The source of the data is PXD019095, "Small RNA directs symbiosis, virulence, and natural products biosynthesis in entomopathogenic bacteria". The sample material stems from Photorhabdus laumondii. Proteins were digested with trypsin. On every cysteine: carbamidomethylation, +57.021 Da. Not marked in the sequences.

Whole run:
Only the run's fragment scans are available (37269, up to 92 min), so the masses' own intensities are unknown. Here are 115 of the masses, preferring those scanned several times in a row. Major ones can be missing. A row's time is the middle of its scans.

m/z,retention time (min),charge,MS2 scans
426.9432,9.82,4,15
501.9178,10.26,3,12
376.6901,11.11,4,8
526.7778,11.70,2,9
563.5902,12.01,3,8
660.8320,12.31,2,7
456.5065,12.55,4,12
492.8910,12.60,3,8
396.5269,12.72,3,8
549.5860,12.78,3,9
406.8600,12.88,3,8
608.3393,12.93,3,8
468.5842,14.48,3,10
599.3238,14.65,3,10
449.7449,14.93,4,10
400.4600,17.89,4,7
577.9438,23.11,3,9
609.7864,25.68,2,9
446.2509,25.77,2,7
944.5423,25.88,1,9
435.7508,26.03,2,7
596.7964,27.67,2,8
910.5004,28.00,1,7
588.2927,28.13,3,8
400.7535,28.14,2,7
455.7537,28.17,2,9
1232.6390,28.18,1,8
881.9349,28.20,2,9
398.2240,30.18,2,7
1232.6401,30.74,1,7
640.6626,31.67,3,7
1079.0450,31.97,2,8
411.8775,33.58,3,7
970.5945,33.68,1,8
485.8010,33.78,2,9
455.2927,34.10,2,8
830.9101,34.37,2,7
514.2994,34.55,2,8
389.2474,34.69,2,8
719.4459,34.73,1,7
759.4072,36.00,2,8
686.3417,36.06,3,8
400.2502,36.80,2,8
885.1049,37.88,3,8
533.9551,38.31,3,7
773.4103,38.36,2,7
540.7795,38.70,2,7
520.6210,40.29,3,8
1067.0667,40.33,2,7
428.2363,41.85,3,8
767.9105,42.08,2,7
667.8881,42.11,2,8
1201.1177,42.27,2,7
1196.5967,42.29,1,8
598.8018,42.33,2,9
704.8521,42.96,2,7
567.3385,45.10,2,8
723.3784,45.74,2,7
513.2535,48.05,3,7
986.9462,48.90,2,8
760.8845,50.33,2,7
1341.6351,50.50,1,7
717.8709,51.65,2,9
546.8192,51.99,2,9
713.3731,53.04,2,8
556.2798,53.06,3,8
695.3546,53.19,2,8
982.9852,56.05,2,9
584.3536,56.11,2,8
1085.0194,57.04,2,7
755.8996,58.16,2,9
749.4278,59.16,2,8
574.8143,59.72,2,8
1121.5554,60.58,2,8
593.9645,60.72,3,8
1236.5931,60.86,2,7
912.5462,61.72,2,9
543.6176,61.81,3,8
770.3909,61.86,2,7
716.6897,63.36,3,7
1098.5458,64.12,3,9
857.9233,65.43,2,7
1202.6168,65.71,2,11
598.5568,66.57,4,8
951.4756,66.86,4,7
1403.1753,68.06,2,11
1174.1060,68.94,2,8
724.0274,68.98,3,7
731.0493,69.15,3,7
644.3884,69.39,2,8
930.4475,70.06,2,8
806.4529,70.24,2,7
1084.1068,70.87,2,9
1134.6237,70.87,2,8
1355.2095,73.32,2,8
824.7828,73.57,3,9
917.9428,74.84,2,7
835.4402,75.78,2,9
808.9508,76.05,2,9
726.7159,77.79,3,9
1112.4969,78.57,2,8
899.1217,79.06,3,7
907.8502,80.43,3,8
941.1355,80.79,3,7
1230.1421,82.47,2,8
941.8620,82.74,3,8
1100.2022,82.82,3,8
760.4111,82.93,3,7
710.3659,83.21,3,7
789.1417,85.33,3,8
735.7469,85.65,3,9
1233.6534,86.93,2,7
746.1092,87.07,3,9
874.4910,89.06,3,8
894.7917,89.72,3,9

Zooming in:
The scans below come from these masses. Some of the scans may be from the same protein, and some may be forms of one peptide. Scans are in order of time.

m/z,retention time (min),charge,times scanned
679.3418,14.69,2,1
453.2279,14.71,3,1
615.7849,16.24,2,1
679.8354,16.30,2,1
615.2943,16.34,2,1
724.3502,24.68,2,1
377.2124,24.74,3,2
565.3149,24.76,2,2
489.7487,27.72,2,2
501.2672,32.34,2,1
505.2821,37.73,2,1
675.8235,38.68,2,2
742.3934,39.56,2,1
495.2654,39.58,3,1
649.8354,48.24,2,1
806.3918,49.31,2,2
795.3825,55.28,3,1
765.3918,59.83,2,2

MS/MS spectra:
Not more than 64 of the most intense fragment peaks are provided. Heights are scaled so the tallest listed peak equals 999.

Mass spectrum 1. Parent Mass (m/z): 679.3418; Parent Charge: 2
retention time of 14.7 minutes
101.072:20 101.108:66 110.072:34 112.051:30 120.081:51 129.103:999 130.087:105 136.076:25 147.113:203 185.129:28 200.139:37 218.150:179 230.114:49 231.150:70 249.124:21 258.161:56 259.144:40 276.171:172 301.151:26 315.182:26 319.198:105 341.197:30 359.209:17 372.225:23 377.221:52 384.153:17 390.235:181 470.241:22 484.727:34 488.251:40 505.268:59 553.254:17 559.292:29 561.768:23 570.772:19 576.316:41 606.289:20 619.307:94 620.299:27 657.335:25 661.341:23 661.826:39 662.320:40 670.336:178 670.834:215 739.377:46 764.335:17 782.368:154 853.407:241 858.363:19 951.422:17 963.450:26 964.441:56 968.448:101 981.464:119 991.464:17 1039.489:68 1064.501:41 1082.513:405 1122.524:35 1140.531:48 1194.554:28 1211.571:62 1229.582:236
Sequences that fit:
#1 KFTQAYNDATAK (very strong)
Source protein: DUF945 family protein (GPY51_03915, A0A6L9JGS7)
Assignments:
147.113 y1
218.150 y2
319.198 y3
390.235 y4
619.307 y6
782.368 y7
981.464 y9
1082.513 y10
1229.582 y11
276.171 b2
377.221 b3
576.316 b5
739.377 b6
968.448 b8
484.727 b8 2+
1039.489 b9
1140.531 b10
570.772 b10 2+
1211.571 b11
606.289 b11 2+
129.103 y1-H2O
130.087 y1-NH3
200.139 y2-H2O
372.225 y4-H2O
301.151 y6-H2O 2+
963.450 y9-H2O
964.441 y9-NH3
1064.501 y10-H2O
258.161 b2-H2O
259.144 b2-NH3
359.209 b3-H2O
488.251 b4-NH3
559.292 b5-NH3
951.422 b8-NH3
1122.524 b10-H2O
561.768 b10-H2O 2+
1194.554 b11-NH3
101.108 a1
670.336 parent-H2O 2+
670.834 parent-NH3 2+
230.114 internal-TQ
249.124 internal-FT
101.072 imm. Q
120.081 imm. F
136.076 imm. Y
620.299 y6 M+1

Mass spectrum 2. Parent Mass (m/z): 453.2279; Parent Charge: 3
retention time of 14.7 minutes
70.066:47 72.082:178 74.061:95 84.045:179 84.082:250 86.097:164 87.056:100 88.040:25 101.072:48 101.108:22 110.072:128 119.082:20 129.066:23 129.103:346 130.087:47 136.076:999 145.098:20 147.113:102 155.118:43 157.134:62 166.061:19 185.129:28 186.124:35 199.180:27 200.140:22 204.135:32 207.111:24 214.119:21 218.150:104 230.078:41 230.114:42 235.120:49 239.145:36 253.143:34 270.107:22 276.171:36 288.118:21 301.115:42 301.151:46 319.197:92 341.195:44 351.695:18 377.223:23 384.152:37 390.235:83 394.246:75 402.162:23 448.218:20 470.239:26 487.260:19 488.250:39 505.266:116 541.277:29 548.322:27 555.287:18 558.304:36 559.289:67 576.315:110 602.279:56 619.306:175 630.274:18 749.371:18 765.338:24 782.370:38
Same neutral mass as scan 1, in a different charge state and at about the same time. The peaks in common include that scan's b3, b5, y1, y2, y3, y4, y6 and y7.
Sequences that fit:
#1 KFTQAYNDATAK (strong)
Source protein: DUF945 family protein (GPY51_03915, A0A6L9JGS7)
Assignments:
147.113 y1
74.061 y1 2+
218.150 y2
319.197 y3
390.235 y4
619.306 y6
782.370 y7
276.171 b2
377.223 b3
253.143 b4 2+
576.315 b5
129.103 y1-H2O
130.087 y1-NH3
200.140 y2-H2O
602.279 y6-NH3
301.151 y6-H2O 2+
765.338 y7-NH3
488.250 b4-NH3
558.304 b5-H2O
559.289 b5-NH3
101.108 a1
548.322 a5
230.078 internal-ND
230.114 internal-TQ
270.107 internal-DAT-H2O
288.118 internal-DAT
301.115 internal-NDA
402.162 internal-NDAT
448.218 internal-FTQA
84.045 imm. Q-NH3
84.082 imm. K-NH3
87.056 imm. N
88.040 imm. D
101.072 imm. Q
136.076 imm. Y

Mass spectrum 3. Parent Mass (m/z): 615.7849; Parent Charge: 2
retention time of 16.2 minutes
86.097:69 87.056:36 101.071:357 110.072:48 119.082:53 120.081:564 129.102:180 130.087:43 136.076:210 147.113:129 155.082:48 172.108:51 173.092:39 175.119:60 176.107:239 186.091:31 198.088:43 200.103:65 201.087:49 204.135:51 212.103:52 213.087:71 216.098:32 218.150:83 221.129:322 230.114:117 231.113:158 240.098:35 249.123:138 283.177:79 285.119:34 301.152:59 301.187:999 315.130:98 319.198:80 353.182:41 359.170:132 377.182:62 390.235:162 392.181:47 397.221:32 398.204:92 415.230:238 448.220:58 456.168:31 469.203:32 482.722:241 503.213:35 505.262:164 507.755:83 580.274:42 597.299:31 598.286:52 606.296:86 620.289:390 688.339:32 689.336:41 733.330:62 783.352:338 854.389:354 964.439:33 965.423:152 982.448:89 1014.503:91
Against scan 2, the neutral mass is about 127.11 Da lighter. Shared peaks include scan 2's y1, y2, y3 and y4.
Sequences that fit:
#1 FTQAYN(+0.98)DATAK (very strong)
Source protein: DUF945 family protein (GPY51_03915, A0A6L9JGS7)
Assignments:
147.113 y1
218.150 y2
319.198 y3
390.235 y4
505.262 y5
620.289 y6
783.352 y7
392.181 y7 2+
854.389 y8
982.448 y9
249.123 b2
377.182 b3
448.220 b4
129.102 y1-H2O
130.087 y1-NH3
301.187 y3-H2O
964.439 y9-H2O
965.423 y9-NH3
482.722 y9-H2O 2+
231.113 b2-H2O
359.170 b3-H2O
221.129 a2
155.082 internal-AT-H2O
172.108 internal-QA-CO
173.092 internal-AT
200.103 internal-QA
212.103 internal-TQ-H2O
230.114 internal-TQ
301.152 internal-TQA
101.071 imm. Q
120.081 imm. F
136.076 imm. Y

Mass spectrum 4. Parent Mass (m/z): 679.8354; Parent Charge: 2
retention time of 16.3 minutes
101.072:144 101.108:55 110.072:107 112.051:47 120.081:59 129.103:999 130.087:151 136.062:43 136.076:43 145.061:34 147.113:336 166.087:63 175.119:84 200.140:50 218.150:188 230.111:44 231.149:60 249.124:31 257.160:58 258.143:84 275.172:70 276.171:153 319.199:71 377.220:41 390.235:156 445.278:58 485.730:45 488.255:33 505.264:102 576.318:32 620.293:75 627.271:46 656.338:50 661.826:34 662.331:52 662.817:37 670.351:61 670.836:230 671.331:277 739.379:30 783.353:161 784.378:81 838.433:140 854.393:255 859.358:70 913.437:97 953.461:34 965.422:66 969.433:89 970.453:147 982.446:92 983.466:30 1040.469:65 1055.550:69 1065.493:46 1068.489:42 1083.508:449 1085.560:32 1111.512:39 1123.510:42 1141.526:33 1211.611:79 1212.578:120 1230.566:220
Against scan 1, this peptide measures about 0.99 Da heavier. Recurring here: that scan's b2, b3, b5, b6, y1, y2, y3 and y4. Shifted by that mass: scan 1's b8 to 969.433, b9 to 1040.469, b10 to 1141.526, y6 to 620.293, y7 to 783.353.
Sequences that fit:
#1 KFTQAYN(+0.98)DATAK (very strong)
Source protein: DUF945 family protein (GPY51_03915, A0A6L9JGS7)
Assignments:
147.113 y1
218.150 y2
319.199 y3
390.235 y4
620.293 y6
783.353 y7
982.446 y9
1230.566 y11
276.171 b2
377.220 b3
576.318 b5
739.379 b6
969.433 b8
1040.469 b9
1141.526 b10
129.103 y1-H2O
130.087 y1-NH3
200.140 y2-H2O
965.422 y9-NH3
1065.493 y10-H2O
488.255 b4-NH3
1123.510 b10-H2O
101.108 a1
670.836 parent-H2O 2+
230.111 internal-TQ
249.124 internal-FT
101.072 imm. Q
120.081 imm. F
136.076 imm. Y
671.331 parent-H2O 2+ M+1
983.466 y9 M+1

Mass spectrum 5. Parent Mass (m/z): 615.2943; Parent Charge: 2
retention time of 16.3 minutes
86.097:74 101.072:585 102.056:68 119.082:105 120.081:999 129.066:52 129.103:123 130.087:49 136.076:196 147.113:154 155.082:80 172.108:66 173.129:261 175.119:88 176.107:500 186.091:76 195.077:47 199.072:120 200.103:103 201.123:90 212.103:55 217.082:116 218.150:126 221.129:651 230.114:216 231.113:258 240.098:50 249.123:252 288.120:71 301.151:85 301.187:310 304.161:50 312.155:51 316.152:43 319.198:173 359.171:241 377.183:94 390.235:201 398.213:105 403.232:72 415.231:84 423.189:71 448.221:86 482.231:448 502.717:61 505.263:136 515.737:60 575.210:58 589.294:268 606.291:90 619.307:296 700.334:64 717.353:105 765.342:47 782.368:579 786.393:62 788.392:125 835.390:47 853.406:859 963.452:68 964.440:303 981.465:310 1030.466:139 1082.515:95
Compared with scan 3, this peptide measures about 0.98 Da lighter. Shared peaks include scan 3's b2, b3, b4, y1, y2, y3, y4 and y5. Moved by the same mass: scan 3's y6 to 619.307, y7 to 782.368, y8 to 853.406, y9 to 981.465.
Sequences that fit:
#1 FTQAYNDATAK (very strong)
Source protein: DUF945 family protein (GPY51_03915, A0A6L9JGS7)
Assignments:
147.113 y1
218.150 y2
319.198 y3
390.235 y4
505.263 y5
619.307 y6
782.368 y7
853.406 y8
981.465 y9
1082.515 y10
249.123 b2
377.183 b3
448.221 b4
129.103 y1-H2O
130.087 y1-NH3
201.123 y2-NH3
301.187 y3-H2O
301.151 y6-H2O 2+
765.342 y7-NH3
835.390 y8-H2O
963.452 y9-H2O
964.440 y9-NH3
482.231 y9-H2O 2+
231.113 b2-H2O
359.171 b3-H2O
221.129 a2
606.291 parent-H2O 2+
172.108 internal-QA-CO
200.103 internal-QA
212.103 internal-TQ-H2O
230.114 internal-TQ
288.120 internal-DAT
101.072 imm. Q
120.081 imm. F
136.076 imm. Y

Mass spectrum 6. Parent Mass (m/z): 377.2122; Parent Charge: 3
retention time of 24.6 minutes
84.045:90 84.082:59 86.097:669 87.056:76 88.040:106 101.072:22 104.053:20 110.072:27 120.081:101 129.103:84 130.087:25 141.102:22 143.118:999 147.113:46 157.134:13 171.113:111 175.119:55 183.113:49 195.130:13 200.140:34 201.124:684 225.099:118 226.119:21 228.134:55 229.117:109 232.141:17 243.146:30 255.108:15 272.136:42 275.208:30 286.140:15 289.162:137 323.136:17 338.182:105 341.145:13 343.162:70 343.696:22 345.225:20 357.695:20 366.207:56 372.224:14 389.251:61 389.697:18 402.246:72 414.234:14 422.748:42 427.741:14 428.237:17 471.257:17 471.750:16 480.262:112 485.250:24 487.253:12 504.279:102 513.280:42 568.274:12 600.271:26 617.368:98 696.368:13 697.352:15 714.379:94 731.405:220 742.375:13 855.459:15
Sequences that fit:
#1 GIDLNLDNKK (very strong)
Source protein: DUF945 family protein (GPY51_03915, A0A6L9JGS7)
Assignments:
147.113 y1
275.208 y2
389.251 y3
195.130 y3 2+
504.279 y4
617.368 y5
731.405 y6
366.207 y6 2+
422.748 y7 2+
480.262 y8 2+
171.113 b2
286.140 b3
129.103 y1-H2O
130.087 y1-NH3
372.224 y3-NH3
487.253 y4-NH3
714.379 y6-NH3
357.695 y6-NH3 2+
414.234 y7-NH3 2+
471.257 y8-H2O 2+
471.750 y8-NH3 2+
143.118 a2
200.140 internal-LN-CO
201.124 internal-ID-CO
228.134 internal-LN
229.117 internal-ID
243.146 internal-NK
343.162 internal-DLN
84.082 imm. K-NH3
86.097 imm. L/I
87.056 imm. N
88.040 imm. D

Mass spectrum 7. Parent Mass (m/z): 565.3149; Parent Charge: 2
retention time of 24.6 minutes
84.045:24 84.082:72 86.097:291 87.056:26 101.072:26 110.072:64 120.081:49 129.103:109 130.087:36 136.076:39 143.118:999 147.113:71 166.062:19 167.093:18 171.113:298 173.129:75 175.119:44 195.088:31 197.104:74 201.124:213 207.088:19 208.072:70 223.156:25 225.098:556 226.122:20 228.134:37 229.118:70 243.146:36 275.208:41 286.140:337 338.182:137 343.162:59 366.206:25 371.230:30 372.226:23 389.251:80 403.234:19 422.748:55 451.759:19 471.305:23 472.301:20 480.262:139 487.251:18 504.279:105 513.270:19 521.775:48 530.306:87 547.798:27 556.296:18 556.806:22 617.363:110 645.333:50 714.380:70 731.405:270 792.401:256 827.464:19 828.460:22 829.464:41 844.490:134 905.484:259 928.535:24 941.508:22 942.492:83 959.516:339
The same neutral mass as scan 6, in a different charge state and at about the same time. Recurring here: that scan's y2, y3, y4, y5, y6, y6 2+, y7 2+ and y8 2+.
Sequences that fit:
#1 GIDLNLDNKK (very strong)
Source protein: DUF945 family protein (GPY51_03915, A0A6L9JGS7)
Assignments:
147.113 y1
275.208 y2
389.251 y3
504.279 y4
617.363 y5
731.405 y6
366.206 y6 2+
844.490 y7
422.748 y7 2+
959.516 y8
480.262 y8 2+
171.113 b2
286.140 b3
513.270 b5
129.103 y1-H2O
130.087 y1-NH3
372.226 y3-NH3
487.251 y4-NH3
714.380 y6-NH3
827.464 y7-NH3
941.508 y8-H2O
942.492 y8-NH3
143.118 a2
556.806 parent-NH3 2+
201.124 internal-ID-CO
228.134 internal-LN
229.118 internal-ID
243.146 internal-NK
343.162 internal-DLN
84.082 imm. K-NH3
86.097 imm. L/I
87.056 imm. N

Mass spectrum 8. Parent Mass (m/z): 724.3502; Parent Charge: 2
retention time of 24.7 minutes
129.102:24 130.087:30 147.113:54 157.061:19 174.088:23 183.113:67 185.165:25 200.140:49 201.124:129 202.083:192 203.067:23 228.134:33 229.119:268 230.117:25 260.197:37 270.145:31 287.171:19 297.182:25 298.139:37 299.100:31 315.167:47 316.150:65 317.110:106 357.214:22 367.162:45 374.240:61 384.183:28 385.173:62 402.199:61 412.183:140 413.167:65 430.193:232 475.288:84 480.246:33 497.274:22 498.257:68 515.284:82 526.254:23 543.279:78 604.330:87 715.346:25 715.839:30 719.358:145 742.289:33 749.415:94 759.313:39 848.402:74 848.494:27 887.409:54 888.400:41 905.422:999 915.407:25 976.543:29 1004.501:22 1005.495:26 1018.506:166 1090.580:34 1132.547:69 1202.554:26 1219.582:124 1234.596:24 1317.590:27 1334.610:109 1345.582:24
Sequences that fit:
#1 IDSNIGEDETNLK (very strong)
Source protein: DUF945 family protein (GPY51_03915, A0A6L9JGS7)
Assignments:
147.113 y1
260.197 y2
374.240 y3
475.288 y4
604.330 y5
719.358 y6
848.402 y7
905.422 y8
1018.506 y9
1132.547 y10
1219.582 y11
1334.610 y12
229.119 b2
316.150 b3
430.193 b4
543.279 b5
129.102 y1-H2O
130.087 y1-NH3
357.214 y3-NH3
887.409 y8-H2O
888.400 y8-NH3
1202.554 y11-NH3
1317.590 y12-NH3
298.139 b3-H2O
412.183 b4-H2O
413.167 b4-NH3
526.254 b5-NH3
201.124 a2
402.199 a4
515.284 a5
715.346 parent-H2O 2+
715.839 parent-NH3 2+
174.088 internal-SN-CO
200.140 internal-NI-CO
202.083 internal-SN
203.067 internal-DS
228.134 internal-NI
299.100 internal-DSN-H2O
315.167 internal-SNI
317.110 internal-DSN

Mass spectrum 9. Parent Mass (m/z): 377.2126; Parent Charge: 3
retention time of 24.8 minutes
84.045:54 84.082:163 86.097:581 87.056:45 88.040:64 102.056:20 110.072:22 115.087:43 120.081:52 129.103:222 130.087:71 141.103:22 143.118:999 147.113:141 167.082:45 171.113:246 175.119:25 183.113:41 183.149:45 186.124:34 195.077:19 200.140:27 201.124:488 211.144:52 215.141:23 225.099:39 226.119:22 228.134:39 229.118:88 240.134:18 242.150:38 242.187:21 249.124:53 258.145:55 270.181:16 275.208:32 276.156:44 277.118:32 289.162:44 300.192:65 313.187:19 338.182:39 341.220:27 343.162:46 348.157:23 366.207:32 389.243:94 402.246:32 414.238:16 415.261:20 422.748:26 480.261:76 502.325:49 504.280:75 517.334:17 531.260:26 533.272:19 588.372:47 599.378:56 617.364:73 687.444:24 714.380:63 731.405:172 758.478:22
The same neutral mass as scan 7, in a different charge state and at about the same time. Recurring here: scan 7's y1, y2, y4, y5, y6, y6 2+, y7 2+ and y8 2+.
Sequences that fit:
#1 GIDLNLDNKK (very strong)
Source protein: DUF945 family protein (GPY51_03915, A0A6L9JGS7)
Assignments:
147.113 y1
275.208 y2
504.280 y4
617.364 y5
731.405 y6
366.207 y6 2+
422.748 y7 2+
480.261 y8 2+
171.113 b2
129.103 y1-H2O
130.087 y1-NH3
714.380 y6-NH3
414.238 y7-NH3 2+
143.118 a2
258.145 a3
200.140 internal-LN-CO
201.124 internal-ID-CO
228.134 internal-LN
229.118 internal-ID
341.220 internal-LNL
343.162 internal-DLN
84.082 imm. K-NH3
86.097 imm. L/I
87.056 imm. N
88.040 imm. D

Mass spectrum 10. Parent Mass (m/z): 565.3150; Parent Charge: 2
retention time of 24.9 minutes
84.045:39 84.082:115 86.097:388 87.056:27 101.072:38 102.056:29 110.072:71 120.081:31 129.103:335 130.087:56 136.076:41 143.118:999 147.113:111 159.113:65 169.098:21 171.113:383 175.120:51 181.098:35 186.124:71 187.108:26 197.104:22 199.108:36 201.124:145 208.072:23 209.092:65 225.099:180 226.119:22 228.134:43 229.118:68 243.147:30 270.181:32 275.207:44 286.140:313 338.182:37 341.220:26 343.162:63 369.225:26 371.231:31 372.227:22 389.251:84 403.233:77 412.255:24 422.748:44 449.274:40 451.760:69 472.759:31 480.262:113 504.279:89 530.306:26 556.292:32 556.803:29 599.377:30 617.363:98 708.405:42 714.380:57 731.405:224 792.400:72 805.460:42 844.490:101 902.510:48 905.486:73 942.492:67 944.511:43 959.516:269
The same precursor as scan 7 and at about the same time. Recurring here: scan 7's y3, y4, y5, y6, y7, y7 2+, y8 and y8 2+.
Sequences that fit:
#1 GIDLNLDNKK (very strong)
Source protein: DUF945 family protein (GPY51_03915, A0A6L9JGS7)
Assignments:
147.113 y1
275.207 y2
389.251 y3
504.279 y4
617.363 y5
731.405 y6
844.490 y7
422.748 y7 2+
959.516 y8
480.262 y8 2+
171.113 b2
286.140 b3
129.103 y1-H2O
130.087 y1-NH3
372.227 y3-NH3
714.380 y6-NH3
942.492 y8-NH3
143.118 a2
556.803 parent-NH3 2+
201.124 internal-ID-CO
228.134 internal-LN
229.118 internal-ID
243.147 internal-NK
341.220 internal-LNL
343.162 internal-DLN
84.082 imm. K-NH3
86.097 imm. L/I
87.056 imm. N

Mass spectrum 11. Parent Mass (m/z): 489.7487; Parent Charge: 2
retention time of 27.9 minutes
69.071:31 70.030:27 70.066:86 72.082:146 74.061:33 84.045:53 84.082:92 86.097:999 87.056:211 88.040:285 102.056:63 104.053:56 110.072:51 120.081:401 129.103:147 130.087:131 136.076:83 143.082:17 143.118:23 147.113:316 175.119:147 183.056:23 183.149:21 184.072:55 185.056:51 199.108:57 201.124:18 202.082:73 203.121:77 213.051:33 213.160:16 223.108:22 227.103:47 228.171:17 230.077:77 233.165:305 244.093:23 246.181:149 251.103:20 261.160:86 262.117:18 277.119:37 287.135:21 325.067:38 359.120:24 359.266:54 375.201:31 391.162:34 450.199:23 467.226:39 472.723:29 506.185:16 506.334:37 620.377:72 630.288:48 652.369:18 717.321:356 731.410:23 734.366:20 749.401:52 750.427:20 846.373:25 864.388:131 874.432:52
Sequences that fit:
#1 NDENFLVK (very strong)
Source protein: DUF945 family protein (GPY51_03915, A0A6L9JGS7)
Assignments:
147.113 y1
246.181 y2
359.266 y3
506.334 y4
620.377 y5
230.077 b2
359.120 b3
129.103 y1-H2O
130.087 y1-NH3
228.171 y2-H2O
731.410 y6-H2O
213.051 b2-NH3
87.056 a1
202.082 a2
213.160 internal-LV
233.165 internal-FL-CO
244.093 internal-EN
261.160 internal-FL
262.117 internal-NF
375.201 internal-NFL
391.162 internal-ENF
506.185 internal-DENF
72.082 imm. V
84.045 imm. E-H2O
84.082 imm. K-NH3
86.097 imm. L/I
88.040 imm. D
102.056 imm. E
120.081 imm. F

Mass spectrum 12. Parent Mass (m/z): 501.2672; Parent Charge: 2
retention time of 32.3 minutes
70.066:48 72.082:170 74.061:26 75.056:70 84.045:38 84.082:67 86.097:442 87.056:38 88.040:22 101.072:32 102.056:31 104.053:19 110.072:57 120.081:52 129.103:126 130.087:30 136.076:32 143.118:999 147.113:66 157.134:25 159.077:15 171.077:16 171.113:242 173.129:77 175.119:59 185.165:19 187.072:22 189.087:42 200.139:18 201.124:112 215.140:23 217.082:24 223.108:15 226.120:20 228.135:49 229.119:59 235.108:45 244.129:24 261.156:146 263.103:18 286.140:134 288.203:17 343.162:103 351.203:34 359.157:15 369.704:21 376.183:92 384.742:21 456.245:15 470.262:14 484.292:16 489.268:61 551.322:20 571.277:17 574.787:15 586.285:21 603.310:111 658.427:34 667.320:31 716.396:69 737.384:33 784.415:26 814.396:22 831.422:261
Compared with scan 6, this peptide measures about 128.09 Da lighter. Recurring here: scan 6's b2, b3 and y1. Moved by the same mass: that scan's y3 to 261.156 (y2 here), y4 to 376.183 (y3 here), y5 to 489.268 (y4 here), y6 to 603.310 (y5 here).
Sequences that fit:
#1 GIDLNLDNK (very strong)
Source protein: DUF945 family protein (GPY51_03915, A0A6L9JGS7)
Assignments:
147.113 y1
261.156 y2
376.183 y3
489.268 y4
603.310 y5
716.396 y6
831.422 y7
171.113 b2
286.140 b3
129.103 y1-H2O
130.087 y1-NH3
244.129 y2-NH3
359.157 y3-NH3
586.285 y5-NH3
814.396 y7-NH3
143.118 a2
200.139 internal-LN-CO
201.124 internal-ID-CO
228.135 internal-LN
229.119 internal-ID
343.162 internal-DLN
456.245 internal-IDLN
84.082 imm. K-NH3
86.097 imm. L/I
87.056 imm. N
88.040 imm. D

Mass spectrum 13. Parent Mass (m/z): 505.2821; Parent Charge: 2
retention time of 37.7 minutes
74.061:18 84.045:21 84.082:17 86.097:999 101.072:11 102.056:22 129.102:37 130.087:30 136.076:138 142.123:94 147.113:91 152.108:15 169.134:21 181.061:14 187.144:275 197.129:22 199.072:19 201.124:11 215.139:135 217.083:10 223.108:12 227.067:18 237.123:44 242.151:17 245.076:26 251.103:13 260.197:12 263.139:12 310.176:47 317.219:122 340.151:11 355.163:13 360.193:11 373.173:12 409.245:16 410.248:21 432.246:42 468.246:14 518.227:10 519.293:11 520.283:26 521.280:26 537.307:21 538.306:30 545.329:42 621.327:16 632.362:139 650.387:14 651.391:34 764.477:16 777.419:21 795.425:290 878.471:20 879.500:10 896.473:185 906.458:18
Sequences that fit:
#1 ITYSLDGLK (very strong)
Source protein: DUF945 family protein (GPY51_03915, A0A6L9JGS7)
Assignments:
147.113 y1
260.197 y2
317.219 y3
432.246 y4
545.329 y5
632.362 y6
795.425 y7
896.473 y8
215.139 b2
129.102 y1-H2O
130.087 y1-NH3
777.419 y7-H2O
197.129 b2-H2O
360.193 b3-H2O
187.144 a2
201.124 internal-SL
223.108 internal-YS-CO
251.103 internal-YS
373.173 internal-SLDG
74.061 imm. T
84.082 imm. K-NH3
86.097 imm. L/I
136.076 imm. Y

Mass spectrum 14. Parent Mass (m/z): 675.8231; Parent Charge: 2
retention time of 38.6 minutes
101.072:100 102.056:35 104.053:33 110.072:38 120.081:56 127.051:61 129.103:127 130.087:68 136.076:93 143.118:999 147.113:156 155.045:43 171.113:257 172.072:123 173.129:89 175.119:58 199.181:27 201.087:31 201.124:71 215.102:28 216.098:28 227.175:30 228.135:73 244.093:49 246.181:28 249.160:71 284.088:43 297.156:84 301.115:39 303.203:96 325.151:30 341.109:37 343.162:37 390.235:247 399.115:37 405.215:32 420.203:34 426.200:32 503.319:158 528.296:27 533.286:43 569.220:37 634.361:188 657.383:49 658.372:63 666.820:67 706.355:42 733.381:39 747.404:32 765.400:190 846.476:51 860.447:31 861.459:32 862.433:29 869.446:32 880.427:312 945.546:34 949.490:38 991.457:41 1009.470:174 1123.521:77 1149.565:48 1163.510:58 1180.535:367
Sequences that fit:
#1 GIGNEDMMLSGVK (very strong)
Source protein: DUF945 family protein (GPY51_03915, A0A6L9JGS7)
Assignments:
147.113 y1
246.181 y2
303.203 y3
390.235 y4
503.319 y5
634.361 y6
765.400 y7
880.427 y8
1009.470 y9
1123.521 y10
1180.535 y11
171.113 b2
228.135 b3
129.103 y1-H2O
130.087 y1-NH3
991.457 y9-H2O
1163.510 y11-NH3
325.151 b4-NH3
569.220 b6-NH3
143.118 a2
666.820 parent-H2O 2+
172.072 internal-GN
173.129 internal-LS-CO
201.124 internal-LS
216.098 internal-NE-CO
244.093 internal-NE
301.115 internal-GNE
102.056 imm. E
104.053 imm. M

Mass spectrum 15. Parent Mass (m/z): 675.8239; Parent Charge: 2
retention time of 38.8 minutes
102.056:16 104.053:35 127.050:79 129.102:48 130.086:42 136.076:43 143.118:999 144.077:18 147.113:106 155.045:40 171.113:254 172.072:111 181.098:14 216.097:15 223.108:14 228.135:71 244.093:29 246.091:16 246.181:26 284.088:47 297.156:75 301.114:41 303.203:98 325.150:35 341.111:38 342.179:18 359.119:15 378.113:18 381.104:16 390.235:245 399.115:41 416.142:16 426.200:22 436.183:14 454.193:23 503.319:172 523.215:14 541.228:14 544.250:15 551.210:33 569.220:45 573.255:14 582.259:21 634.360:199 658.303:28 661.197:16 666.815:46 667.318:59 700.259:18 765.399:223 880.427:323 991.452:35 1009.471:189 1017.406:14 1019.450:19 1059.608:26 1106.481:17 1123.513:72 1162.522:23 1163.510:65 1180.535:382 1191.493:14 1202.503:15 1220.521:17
Same precursor as scan 14 and at about the same time. Recurring here: that scan's y4, y5, y6, y7, y8, y9, y10 and y11.
Sequences that fit:
#1 GIGNEDMMLSGVK (very strong)
Source protein: DUF945 family protein (GPY51_03915, A0A6L9JGS7)
Assignments:
147.113 y1
246.181 y2
303.203 y3
390.235 y4
503.319 y5
634.360 y6
765.399 y7
880.427 y8
1009.471 y9
1123.513 y10
1180.535 y11
171.113 b2
228.135 b3
342.179 b4
129.102 y1-H2O
130.086 y1-NH3
991.452 y9-H2O
1106.481 y10-NH3
1162.522 y11-H2O
1163.510 y11-NH3
582.259 y11-NH3 2+
325.150 b4-NH3
454.193 b5-NH3
569.220 b6-NH3
700.259 b7-NH3
143.118 a2
666.815 parent-H2O 2+
144.077 internal-GN-CO
172.072 internal-GN
216.097 internal-NE-CO
244.093 internal-NE
301.114 internal-GNE
341.111 internal-NED-H2O
359.119 internal-NED
378.113 internal-DMM
416.142 internal-GNED
102.056 imm. E
104.053 imm. M
667.318 parent-H2O 2+ M+1

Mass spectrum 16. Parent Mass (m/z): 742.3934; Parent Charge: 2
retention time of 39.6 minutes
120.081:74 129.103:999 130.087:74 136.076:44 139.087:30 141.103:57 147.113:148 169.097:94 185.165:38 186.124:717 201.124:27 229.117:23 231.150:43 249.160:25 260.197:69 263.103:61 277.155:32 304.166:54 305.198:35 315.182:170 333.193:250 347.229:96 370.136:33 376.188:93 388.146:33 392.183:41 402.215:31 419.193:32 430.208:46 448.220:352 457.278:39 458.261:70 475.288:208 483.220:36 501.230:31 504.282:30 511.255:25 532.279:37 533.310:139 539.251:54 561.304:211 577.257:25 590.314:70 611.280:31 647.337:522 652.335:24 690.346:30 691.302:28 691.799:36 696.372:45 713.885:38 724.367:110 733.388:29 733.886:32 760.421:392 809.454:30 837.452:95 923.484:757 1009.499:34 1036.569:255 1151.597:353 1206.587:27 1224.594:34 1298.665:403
Sequences that fit:
#1 GKFDIYIGDQSIK (very strong)
Source protein: DUF945 family protein (GPY51_03915, A0A6L9JGS7)
Assignments:
147.113 y1
260.197 y2
347.229 y3
475.288 y4
590.314 y5
647.337 y6
760.421 y7
923.484 y8
1036.569 y9
1151.597 y10
1298.665 y11
713.885 y12 2+
186.124 b2
333.193 b3
448.220 b4
561.304 b5
724.367 b6
837.452 b7
1009.499 b9
1224.594 b11
129.103 y1-H2O
130.087 y1-NH3
457.278 y4-H2O
458.261 y4-NH3
169.097 b2-NH3
315.182 b3-H2O
430.208 b4-H2O
1206.587 b11-H2O
305.198 a3
533.310 a5
696.372 a6
809.454 a7
733.388 parent-H2O 2+
733.886 parent-NH3 2+
201.124 internal-SI
229.117 internal-DI
249.160 internal-IY-CO
263.103 internal-FD
277.155 internal-IY
376.188 internal-FDI
388.146 internal-GDQS
392.183 internal-DIY
504.282 internal-KFDI
539.251 internal-FDIY
120.081 imm. F
136.076 imm. Y

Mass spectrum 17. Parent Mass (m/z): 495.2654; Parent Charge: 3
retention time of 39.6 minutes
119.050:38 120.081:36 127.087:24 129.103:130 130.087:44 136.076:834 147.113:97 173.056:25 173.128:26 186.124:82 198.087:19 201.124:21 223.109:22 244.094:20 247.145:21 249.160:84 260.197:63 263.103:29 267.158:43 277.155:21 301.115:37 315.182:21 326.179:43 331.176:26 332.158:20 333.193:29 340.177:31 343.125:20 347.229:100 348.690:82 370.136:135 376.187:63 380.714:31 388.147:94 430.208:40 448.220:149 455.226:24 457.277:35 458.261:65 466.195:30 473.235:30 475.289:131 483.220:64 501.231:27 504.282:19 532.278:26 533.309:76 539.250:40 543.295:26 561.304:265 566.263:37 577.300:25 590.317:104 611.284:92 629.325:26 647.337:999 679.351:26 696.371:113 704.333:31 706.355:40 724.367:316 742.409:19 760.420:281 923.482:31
The same neutral mass as scan 16, at another charge and at about the same time. Recurring here: that scan's y1, y2, y3, y4, y5, y6, y7 and y8.
Sequences that fit:
#1 GKFDIYIGDQSIK (very strong)
Source protein: DUF945 family protein (GPY51_03915, A0A6L9JGS7)
Assignments:
147.113 y1
260.197 y2
347.229 y3
475.289 y4
590.317 y5
647.337 y6
760.420 y7
380.714 y7 2+
923.482 y8
186.124 b2
333.193 b3
448.220 b4
561.304 b5
724.367 b6
129.103 y1-H2O
130.087 y1-NH3
457.277 y4-H2O
458.261 y4-NH3
629.325 y6-H2O
742.409 y7-H2O
315.182 b3-H2O
430.208 b4-H2O
543.295 b5-H2O
706.355 b6-H2O
533.309 a5
696.371 a6
173.056 internal-GD
173.128 internal-SI-CO
201.124 internal-SI
244.094 internal-DQ
249.160 internal-IY-CO
263.103 internal-FD
277.155 internal-IY
301.115 internal-GDQ
376.187 internal-FDI
388.147 internal-GDQS
504.282 internal-KFDI
539.250 internal-FDIY
120.081 imm. F
136.076 imm. Y

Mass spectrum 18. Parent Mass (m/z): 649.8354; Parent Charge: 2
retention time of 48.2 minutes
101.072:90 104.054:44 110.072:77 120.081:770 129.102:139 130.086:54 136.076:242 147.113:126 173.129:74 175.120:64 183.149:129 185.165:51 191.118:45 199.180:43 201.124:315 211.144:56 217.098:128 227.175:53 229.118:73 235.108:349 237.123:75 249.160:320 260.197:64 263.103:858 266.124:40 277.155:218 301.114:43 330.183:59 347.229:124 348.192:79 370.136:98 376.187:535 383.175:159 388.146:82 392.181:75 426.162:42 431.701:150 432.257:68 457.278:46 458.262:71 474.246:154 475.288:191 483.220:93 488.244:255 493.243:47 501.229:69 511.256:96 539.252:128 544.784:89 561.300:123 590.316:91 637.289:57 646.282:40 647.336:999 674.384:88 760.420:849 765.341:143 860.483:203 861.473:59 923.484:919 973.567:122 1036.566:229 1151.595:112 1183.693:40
Against scan 16, the neutral mass is about 185.12 Da lighter. Recurring here: that scan's y3, y4, y5, y6, y7, y8, y9 and y10. Moved by the same mass: scan 16's b4 to 263.103 (b2 here), b5 to 376.187 (b3 here), b6 to 539.252 (b4 here).
Sequences that fit:
#1 FDIYIGDQSIK (very strong)
Source protein: DUF945 family protein (GPY51_03915, A0A6L9JGS7)
Assignments:
147.113 y1
260.197 y2
347.229 y3
475.288 y4
590.316 y5
647.336 y6
760.420 y7
923.484 y8
1036.566 y9
1151.595 y10
263.103 b2
376.187 b3
539.252 b4
129.102 y1-H2O
130.086 y1-NH3
457.278 y4-H2O
458.262 y4-NH3
235.108 a2
348.192 a3
511.256 a4
173.129 internal-SI-CO
201.124 internal-SI
229.118 internal-DI
249.160 internal-IY-CO
277.155 internal-IY
301.114 internal-GDQ
388.146 internal-GDQS
392.181 internal-DIY
101.072 imm. Q
120.081 imm. F
136.076 imm. Y

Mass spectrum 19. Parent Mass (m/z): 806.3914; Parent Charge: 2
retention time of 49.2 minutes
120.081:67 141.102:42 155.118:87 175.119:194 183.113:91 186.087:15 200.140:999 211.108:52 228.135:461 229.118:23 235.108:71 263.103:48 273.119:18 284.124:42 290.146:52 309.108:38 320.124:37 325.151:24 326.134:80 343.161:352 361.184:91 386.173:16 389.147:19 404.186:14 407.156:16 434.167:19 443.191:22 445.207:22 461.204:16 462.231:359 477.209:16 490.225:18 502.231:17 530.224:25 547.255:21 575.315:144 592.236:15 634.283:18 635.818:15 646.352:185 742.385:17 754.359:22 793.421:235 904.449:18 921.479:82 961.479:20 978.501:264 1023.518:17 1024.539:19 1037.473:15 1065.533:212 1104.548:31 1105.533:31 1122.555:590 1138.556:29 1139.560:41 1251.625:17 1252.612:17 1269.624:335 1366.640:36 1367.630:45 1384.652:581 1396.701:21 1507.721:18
Sequences that fit:
#1 NIDFGSGQFAITADR (very strong)
Source protein: DUF945 family protein (GPY51_03915, A0A6L9JGS7)
Assignments:
175.119 y1
290.146 y2
361.184 y3
462.231 y4
575.315 y5
646.352 y6
793.421 y7
921.479 y8
978.501 y9
1065.533 y10
1122.555 y11
1269.624 y12
1384.652 y13
228.135 b2
343.161 b3
490.225 b4
547.255 b5
634.283 b6
1037.473 b10
273.119 y2-NH3
445.207 y4-NH3
904.449 y8-NH3
961.479 y9-NH3
1104.548 y11-H2O
1105.533 y11-NH3
1366.640 y13-H2O
1367.630 y13-NH3
211.108 b2-NH3
325.151 b3-H2O
326.134 b3-NH3
530.224 b5-NH3
200.140 a2
186.087 internal-GQ
229.118 internal-ID
235.108 internal-DF-CO
263.103 internal-DF
320.124 internal-DFG
407.156 internal-DFGS
120.081 imm. F

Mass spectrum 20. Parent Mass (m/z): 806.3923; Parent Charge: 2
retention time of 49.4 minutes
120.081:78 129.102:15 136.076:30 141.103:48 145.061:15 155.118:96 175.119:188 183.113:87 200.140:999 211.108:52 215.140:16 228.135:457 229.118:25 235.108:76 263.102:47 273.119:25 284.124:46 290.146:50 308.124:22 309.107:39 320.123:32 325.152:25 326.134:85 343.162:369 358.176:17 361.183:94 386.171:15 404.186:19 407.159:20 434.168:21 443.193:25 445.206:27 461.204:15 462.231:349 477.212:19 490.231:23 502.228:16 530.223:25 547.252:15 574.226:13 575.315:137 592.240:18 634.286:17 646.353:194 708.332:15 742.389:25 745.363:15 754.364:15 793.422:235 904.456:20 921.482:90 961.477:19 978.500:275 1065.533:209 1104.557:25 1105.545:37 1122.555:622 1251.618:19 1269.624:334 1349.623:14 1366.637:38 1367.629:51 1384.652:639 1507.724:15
Same precursor as scan 19 and at about the same time. Shared peaks include that scan's y6, y7, y8, y9, y10, y11, y12 and y13.
Sequences that fit:
#1 NIDFGSGQFAITADR (very strong)
Source protein: DUF945 family protein (GPY51_03915, A0A6L9JGS7)
Assignments:
175.119 y1
290.146 y2
361.183 y3
462.231 y4
575.315 y5
646.353 y6
793.422 y7
921.482 y8
978.500 y9
1065.533 y10
1122.555 y11
1269.624 y12
1384.652 y13
228.135 b2
343.162 b3
490.231 b4
547.252 b5
634.286 b6
273.119 y2-NH3
445.206 y4-NH3
904.456 y8-NH3
961.477 y9-NH3
1366.637 y13-H2O
1367.629 y13-NH3
211.108 b2-NH3
325.152 b3-H2O
326.134 b3-NH3
530.223 b5-NH3
200.140 a2
145.061 internal-GS
215.140 internal-IT
229.118 internal-ID
235.108 internal-DF-CO
263.102 internal-DF
320.123 internal-DFG
407.159 internal-DFGS
120.081 imm. F

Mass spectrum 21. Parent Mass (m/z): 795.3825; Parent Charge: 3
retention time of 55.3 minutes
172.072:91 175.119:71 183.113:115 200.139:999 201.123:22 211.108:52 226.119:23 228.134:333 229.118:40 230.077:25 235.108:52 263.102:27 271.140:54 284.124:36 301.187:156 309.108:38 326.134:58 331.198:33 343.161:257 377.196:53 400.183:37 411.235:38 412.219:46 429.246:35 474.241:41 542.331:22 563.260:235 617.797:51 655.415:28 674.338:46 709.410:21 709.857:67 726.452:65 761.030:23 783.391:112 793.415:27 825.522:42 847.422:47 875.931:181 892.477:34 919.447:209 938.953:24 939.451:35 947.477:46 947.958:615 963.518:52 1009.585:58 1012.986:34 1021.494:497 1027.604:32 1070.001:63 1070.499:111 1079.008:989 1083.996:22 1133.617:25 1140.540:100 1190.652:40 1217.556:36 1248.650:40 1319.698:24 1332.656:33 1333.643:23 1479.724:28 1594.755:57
Relative to scan 20, this peptide measures about 772.36 Da heavier. Recurring here: scan 20's b2, b3 and y1.
Sequences that fit:
#1 NIDFGSGQFAITADRLDGEAMR (very strong)
Source protein: DUF945 family protein (GPY51_03915, A0A6L9JGS7)
Assignments:
175.119 y1
377.196 y3
563.260 y5
947.477 y8
474.241 y8 2+
617.797 y11 2+
674.338 y12 2+
709.857 y13 2+
783.391 y14 2+
847.422 y15 2+
875.931 y16 2+
919.447 y17 2+
947.958 y18 2+
1021.494 y19 2+
1079.008 y20 2+
228.134 b2
343.161 b3
1217.556 y11-NH3
938.953 y18-H2O 2+
939.451 y18-NH3 2+
1012.986 y19-NH3 2+
1070.001 y20-H2O 2+
1070.499 y20-NH3 2+
211.108 b2-NH3
326.134 b3-NH3
200.139 a2
201.123 internal-ID-CO
229.118 internal-ID
235.108 internal-DF-CO
263.102 internal-DF
Likely co-fragmented peptide: NDLDGLAVVESFPSK (2+), giving b2 230.077, y3 331.198, y7 793.415, y8 892.477, y9 963.518, y11 1133.617, y12 1248.650

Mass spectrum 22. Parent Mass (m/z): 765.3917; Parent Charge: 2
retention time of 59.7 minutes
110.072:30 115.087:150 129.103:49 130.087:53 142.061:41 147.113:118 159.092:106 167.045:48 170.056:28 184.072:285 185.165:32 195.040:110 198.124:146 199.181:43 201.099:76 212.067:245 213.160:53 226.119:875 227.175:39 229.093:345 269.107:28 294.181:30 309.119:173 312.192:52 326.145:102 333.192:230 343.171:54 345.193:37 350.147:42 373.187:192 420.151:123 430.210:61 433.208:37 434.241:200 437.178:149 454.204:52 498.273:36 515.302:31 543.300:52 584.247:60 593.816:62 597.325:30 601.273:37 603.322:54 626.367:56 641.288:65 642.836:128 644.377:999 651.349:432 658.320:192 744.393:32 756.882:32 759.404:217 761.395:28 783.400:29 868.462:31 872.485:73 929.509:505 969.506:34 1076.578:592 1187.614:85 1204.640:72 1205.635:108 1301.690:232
Sequences that fit:
#1 NNPQFGIDPLTWK (very strong)
Source protein: DUF945 family protein (GPY51_03915, A0A6L9JGS7)
Assignments:
147.113 y1
333.192 y2
434.241 y3
644.377 y5
759.404 y6
872.485 y7
929.509 y8
1076.578 y9
1204.640 y10
1301.690 y11
651.349 y11 2+
229.093 b2
326.145 b3
454.204 b4
601.273 b5
129.103 y1-H2O
130.087 y1-NH3
626.367 y5-H2O
1187.614 y10-NH3
593.816 y10-H2O 2+
642.836 y11-NH3 2+
212.067 b2-NH3
309.119 b3-NH3
437.178 b4-NH3
584.247 b5-NH3
201.099 a2
756.882 parent-NH3 2+
198.124 internal-PQ-CO
226.119 internal-PQ
294.181 internal-PLT-H2O
312.192 internal-PLT
373.187 internal-PQF
430.210 internal-PQFG
433.208 internal-FGID
498.273 internal-PLTW
543.300 internal-PQFGI
658.320 internal-PQFGID
159.092 imm. W

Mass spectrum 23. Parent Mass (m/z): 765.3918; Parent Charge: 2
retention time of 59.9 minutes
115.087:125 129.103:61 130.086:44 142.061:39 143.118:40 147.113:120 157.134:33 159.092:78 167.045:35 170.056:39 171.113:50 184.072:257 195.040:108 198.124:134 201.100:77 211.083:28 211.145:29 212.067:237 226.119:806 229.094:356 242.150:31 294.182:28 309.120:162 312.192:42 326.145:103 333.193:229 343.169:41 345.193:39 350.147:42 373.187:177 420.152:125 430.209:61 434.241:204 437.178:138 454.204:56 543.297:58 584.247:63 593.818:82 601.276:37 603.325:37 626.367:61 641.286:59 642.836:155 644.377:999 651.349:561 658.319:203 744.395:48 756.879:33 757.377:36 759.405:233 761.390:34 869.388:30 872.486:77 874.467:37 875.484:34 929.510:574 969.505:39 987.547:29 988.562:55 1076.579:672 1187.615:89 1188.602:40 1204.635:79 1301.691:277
The same precursor as scan 22 and at about the same time. Shared peaks include that scan's y5, y6, y7, y8, y9, y10, y11 and y11 2+.
Sequences that fit:
#1 NNPQFGIDPLTWK (very strong)
Source protein: DUF945 family protein (GPY51_03915, A0A6L9JGS7)
Assignments:
147.113 y1
333.193 y2
434.241 y3
644.377 y5
759.405 y6
872.486 y7
929.510 y8
1076.579 y9
1204.635 y10
1301.691 y11
651.349 y11 2+
229.094 b2
326.145 b3
454.204 b4
601.276 b5
129.103 y1-H2O
130.086 y1-NH3
626.367 y5-H2O
1187.615 y10-NH3
593.818 y10-H2O 2+
642.836 y11-NH3 2+
211.083 b2-H2O
212.067 b2-NH3
309.120 b3-NH3
437.178 b4-NH3
584.247 b5-NH3
869.388 b8-NH3
201.100 a2
756.879 parent-NH3 2+
143.118 internal-GI-CO
171.113 internal-GI
198.124 internal-PQ-CO
211.145 internal-PL
226.119 internal-PQ
294.182 internal-PLT-H2O
312.192 internal-PLT
373.187 internal-PQF
430.209 internal-PQFG
543.297 internal-PQFGI
658.319 internal-PQFGID
159.092 imm. W
757.377 parent-NH3 2+ M+1
1188.602 y10-NH3 M+1

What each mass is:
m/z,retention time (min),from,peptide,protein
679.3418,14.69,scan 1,KFTQAYNDATAK,DUF945 family protein (A0A6L9JGS7)
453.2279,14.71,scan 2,KFTQAYNDATAK,DUF945 family protein (A0A6L9JGS7)
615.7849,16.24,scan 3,FTQAYN(+0.98)DATAK,DUF945 family protein (A0A6L9JGS7)
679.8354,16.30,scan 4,KFTQAYN(+0.98)DATAK,DUF945 family protein (A0A6L9JGS7)
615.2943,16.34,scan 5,FTQAYNDATAK,DUF945 family protein (A0A6L9JGS7)
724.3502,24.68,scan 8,IDSNIGEDETNLK,DUF945 family protein (A0A6L9JGS7)
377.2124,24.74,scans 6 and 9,GIDLNLDNKK,DUF945 family protein (A0A6L9JGS7)
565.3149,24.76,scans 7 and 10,GIDLNLDNKK,DUF945 family protein (A0A6L9JGS7)
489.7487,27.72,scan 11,NDENFLVK,DUF945 family protein (A0A6L9JGS7)
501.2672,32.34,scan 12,GIDLNLDNK,DUF945 family protein (A0A6L9JGS7)
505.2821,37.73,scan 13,ITYSLDGLK,DUF945 family protein (A0A6L9JGS7)
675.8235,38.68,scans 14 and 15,GIGNEDMMLSGVK,DUF945 family protein (A0A6L9JGS7)
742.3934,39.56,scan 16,GKFDIYIGDQSIK,DUF945 family protein (A0A6L9JGS7)
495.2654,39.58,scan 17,GKFDIYIGDQSIK,DUF945 family protein (A0A6L9JGS7)
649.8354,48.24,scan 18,FDIYIGDQSIK,DUF945 family protein (A0A6L9JGS7)
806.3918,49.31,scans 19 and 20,NIDFGSGQFAITADR,DUF945 family protein (A0A6L9JGS7)
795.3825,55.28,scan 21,NIDFGSGQFAITADRLDGEAMR,DUF945 family protein (A0A6L9JGS7)
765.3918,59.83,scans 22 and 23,NNPQFGIDPLTWK,DUF945 family protein (A0A6L9JGS7)

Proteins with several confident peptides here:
- Scans 1, 2, 3, 4, 5, 6, 7, 8, 9, 10, 11, 12, 13, 14, 15, 16, 17, 18, 19, 20, 21, 22 and 23: 13 peptides of DUF945 family protein (GPY51_03915, A0A6L9JGS7). These scans cover residues 203-233, 241-266, 269-277, 280-313 and 343-355 of its 515 residues.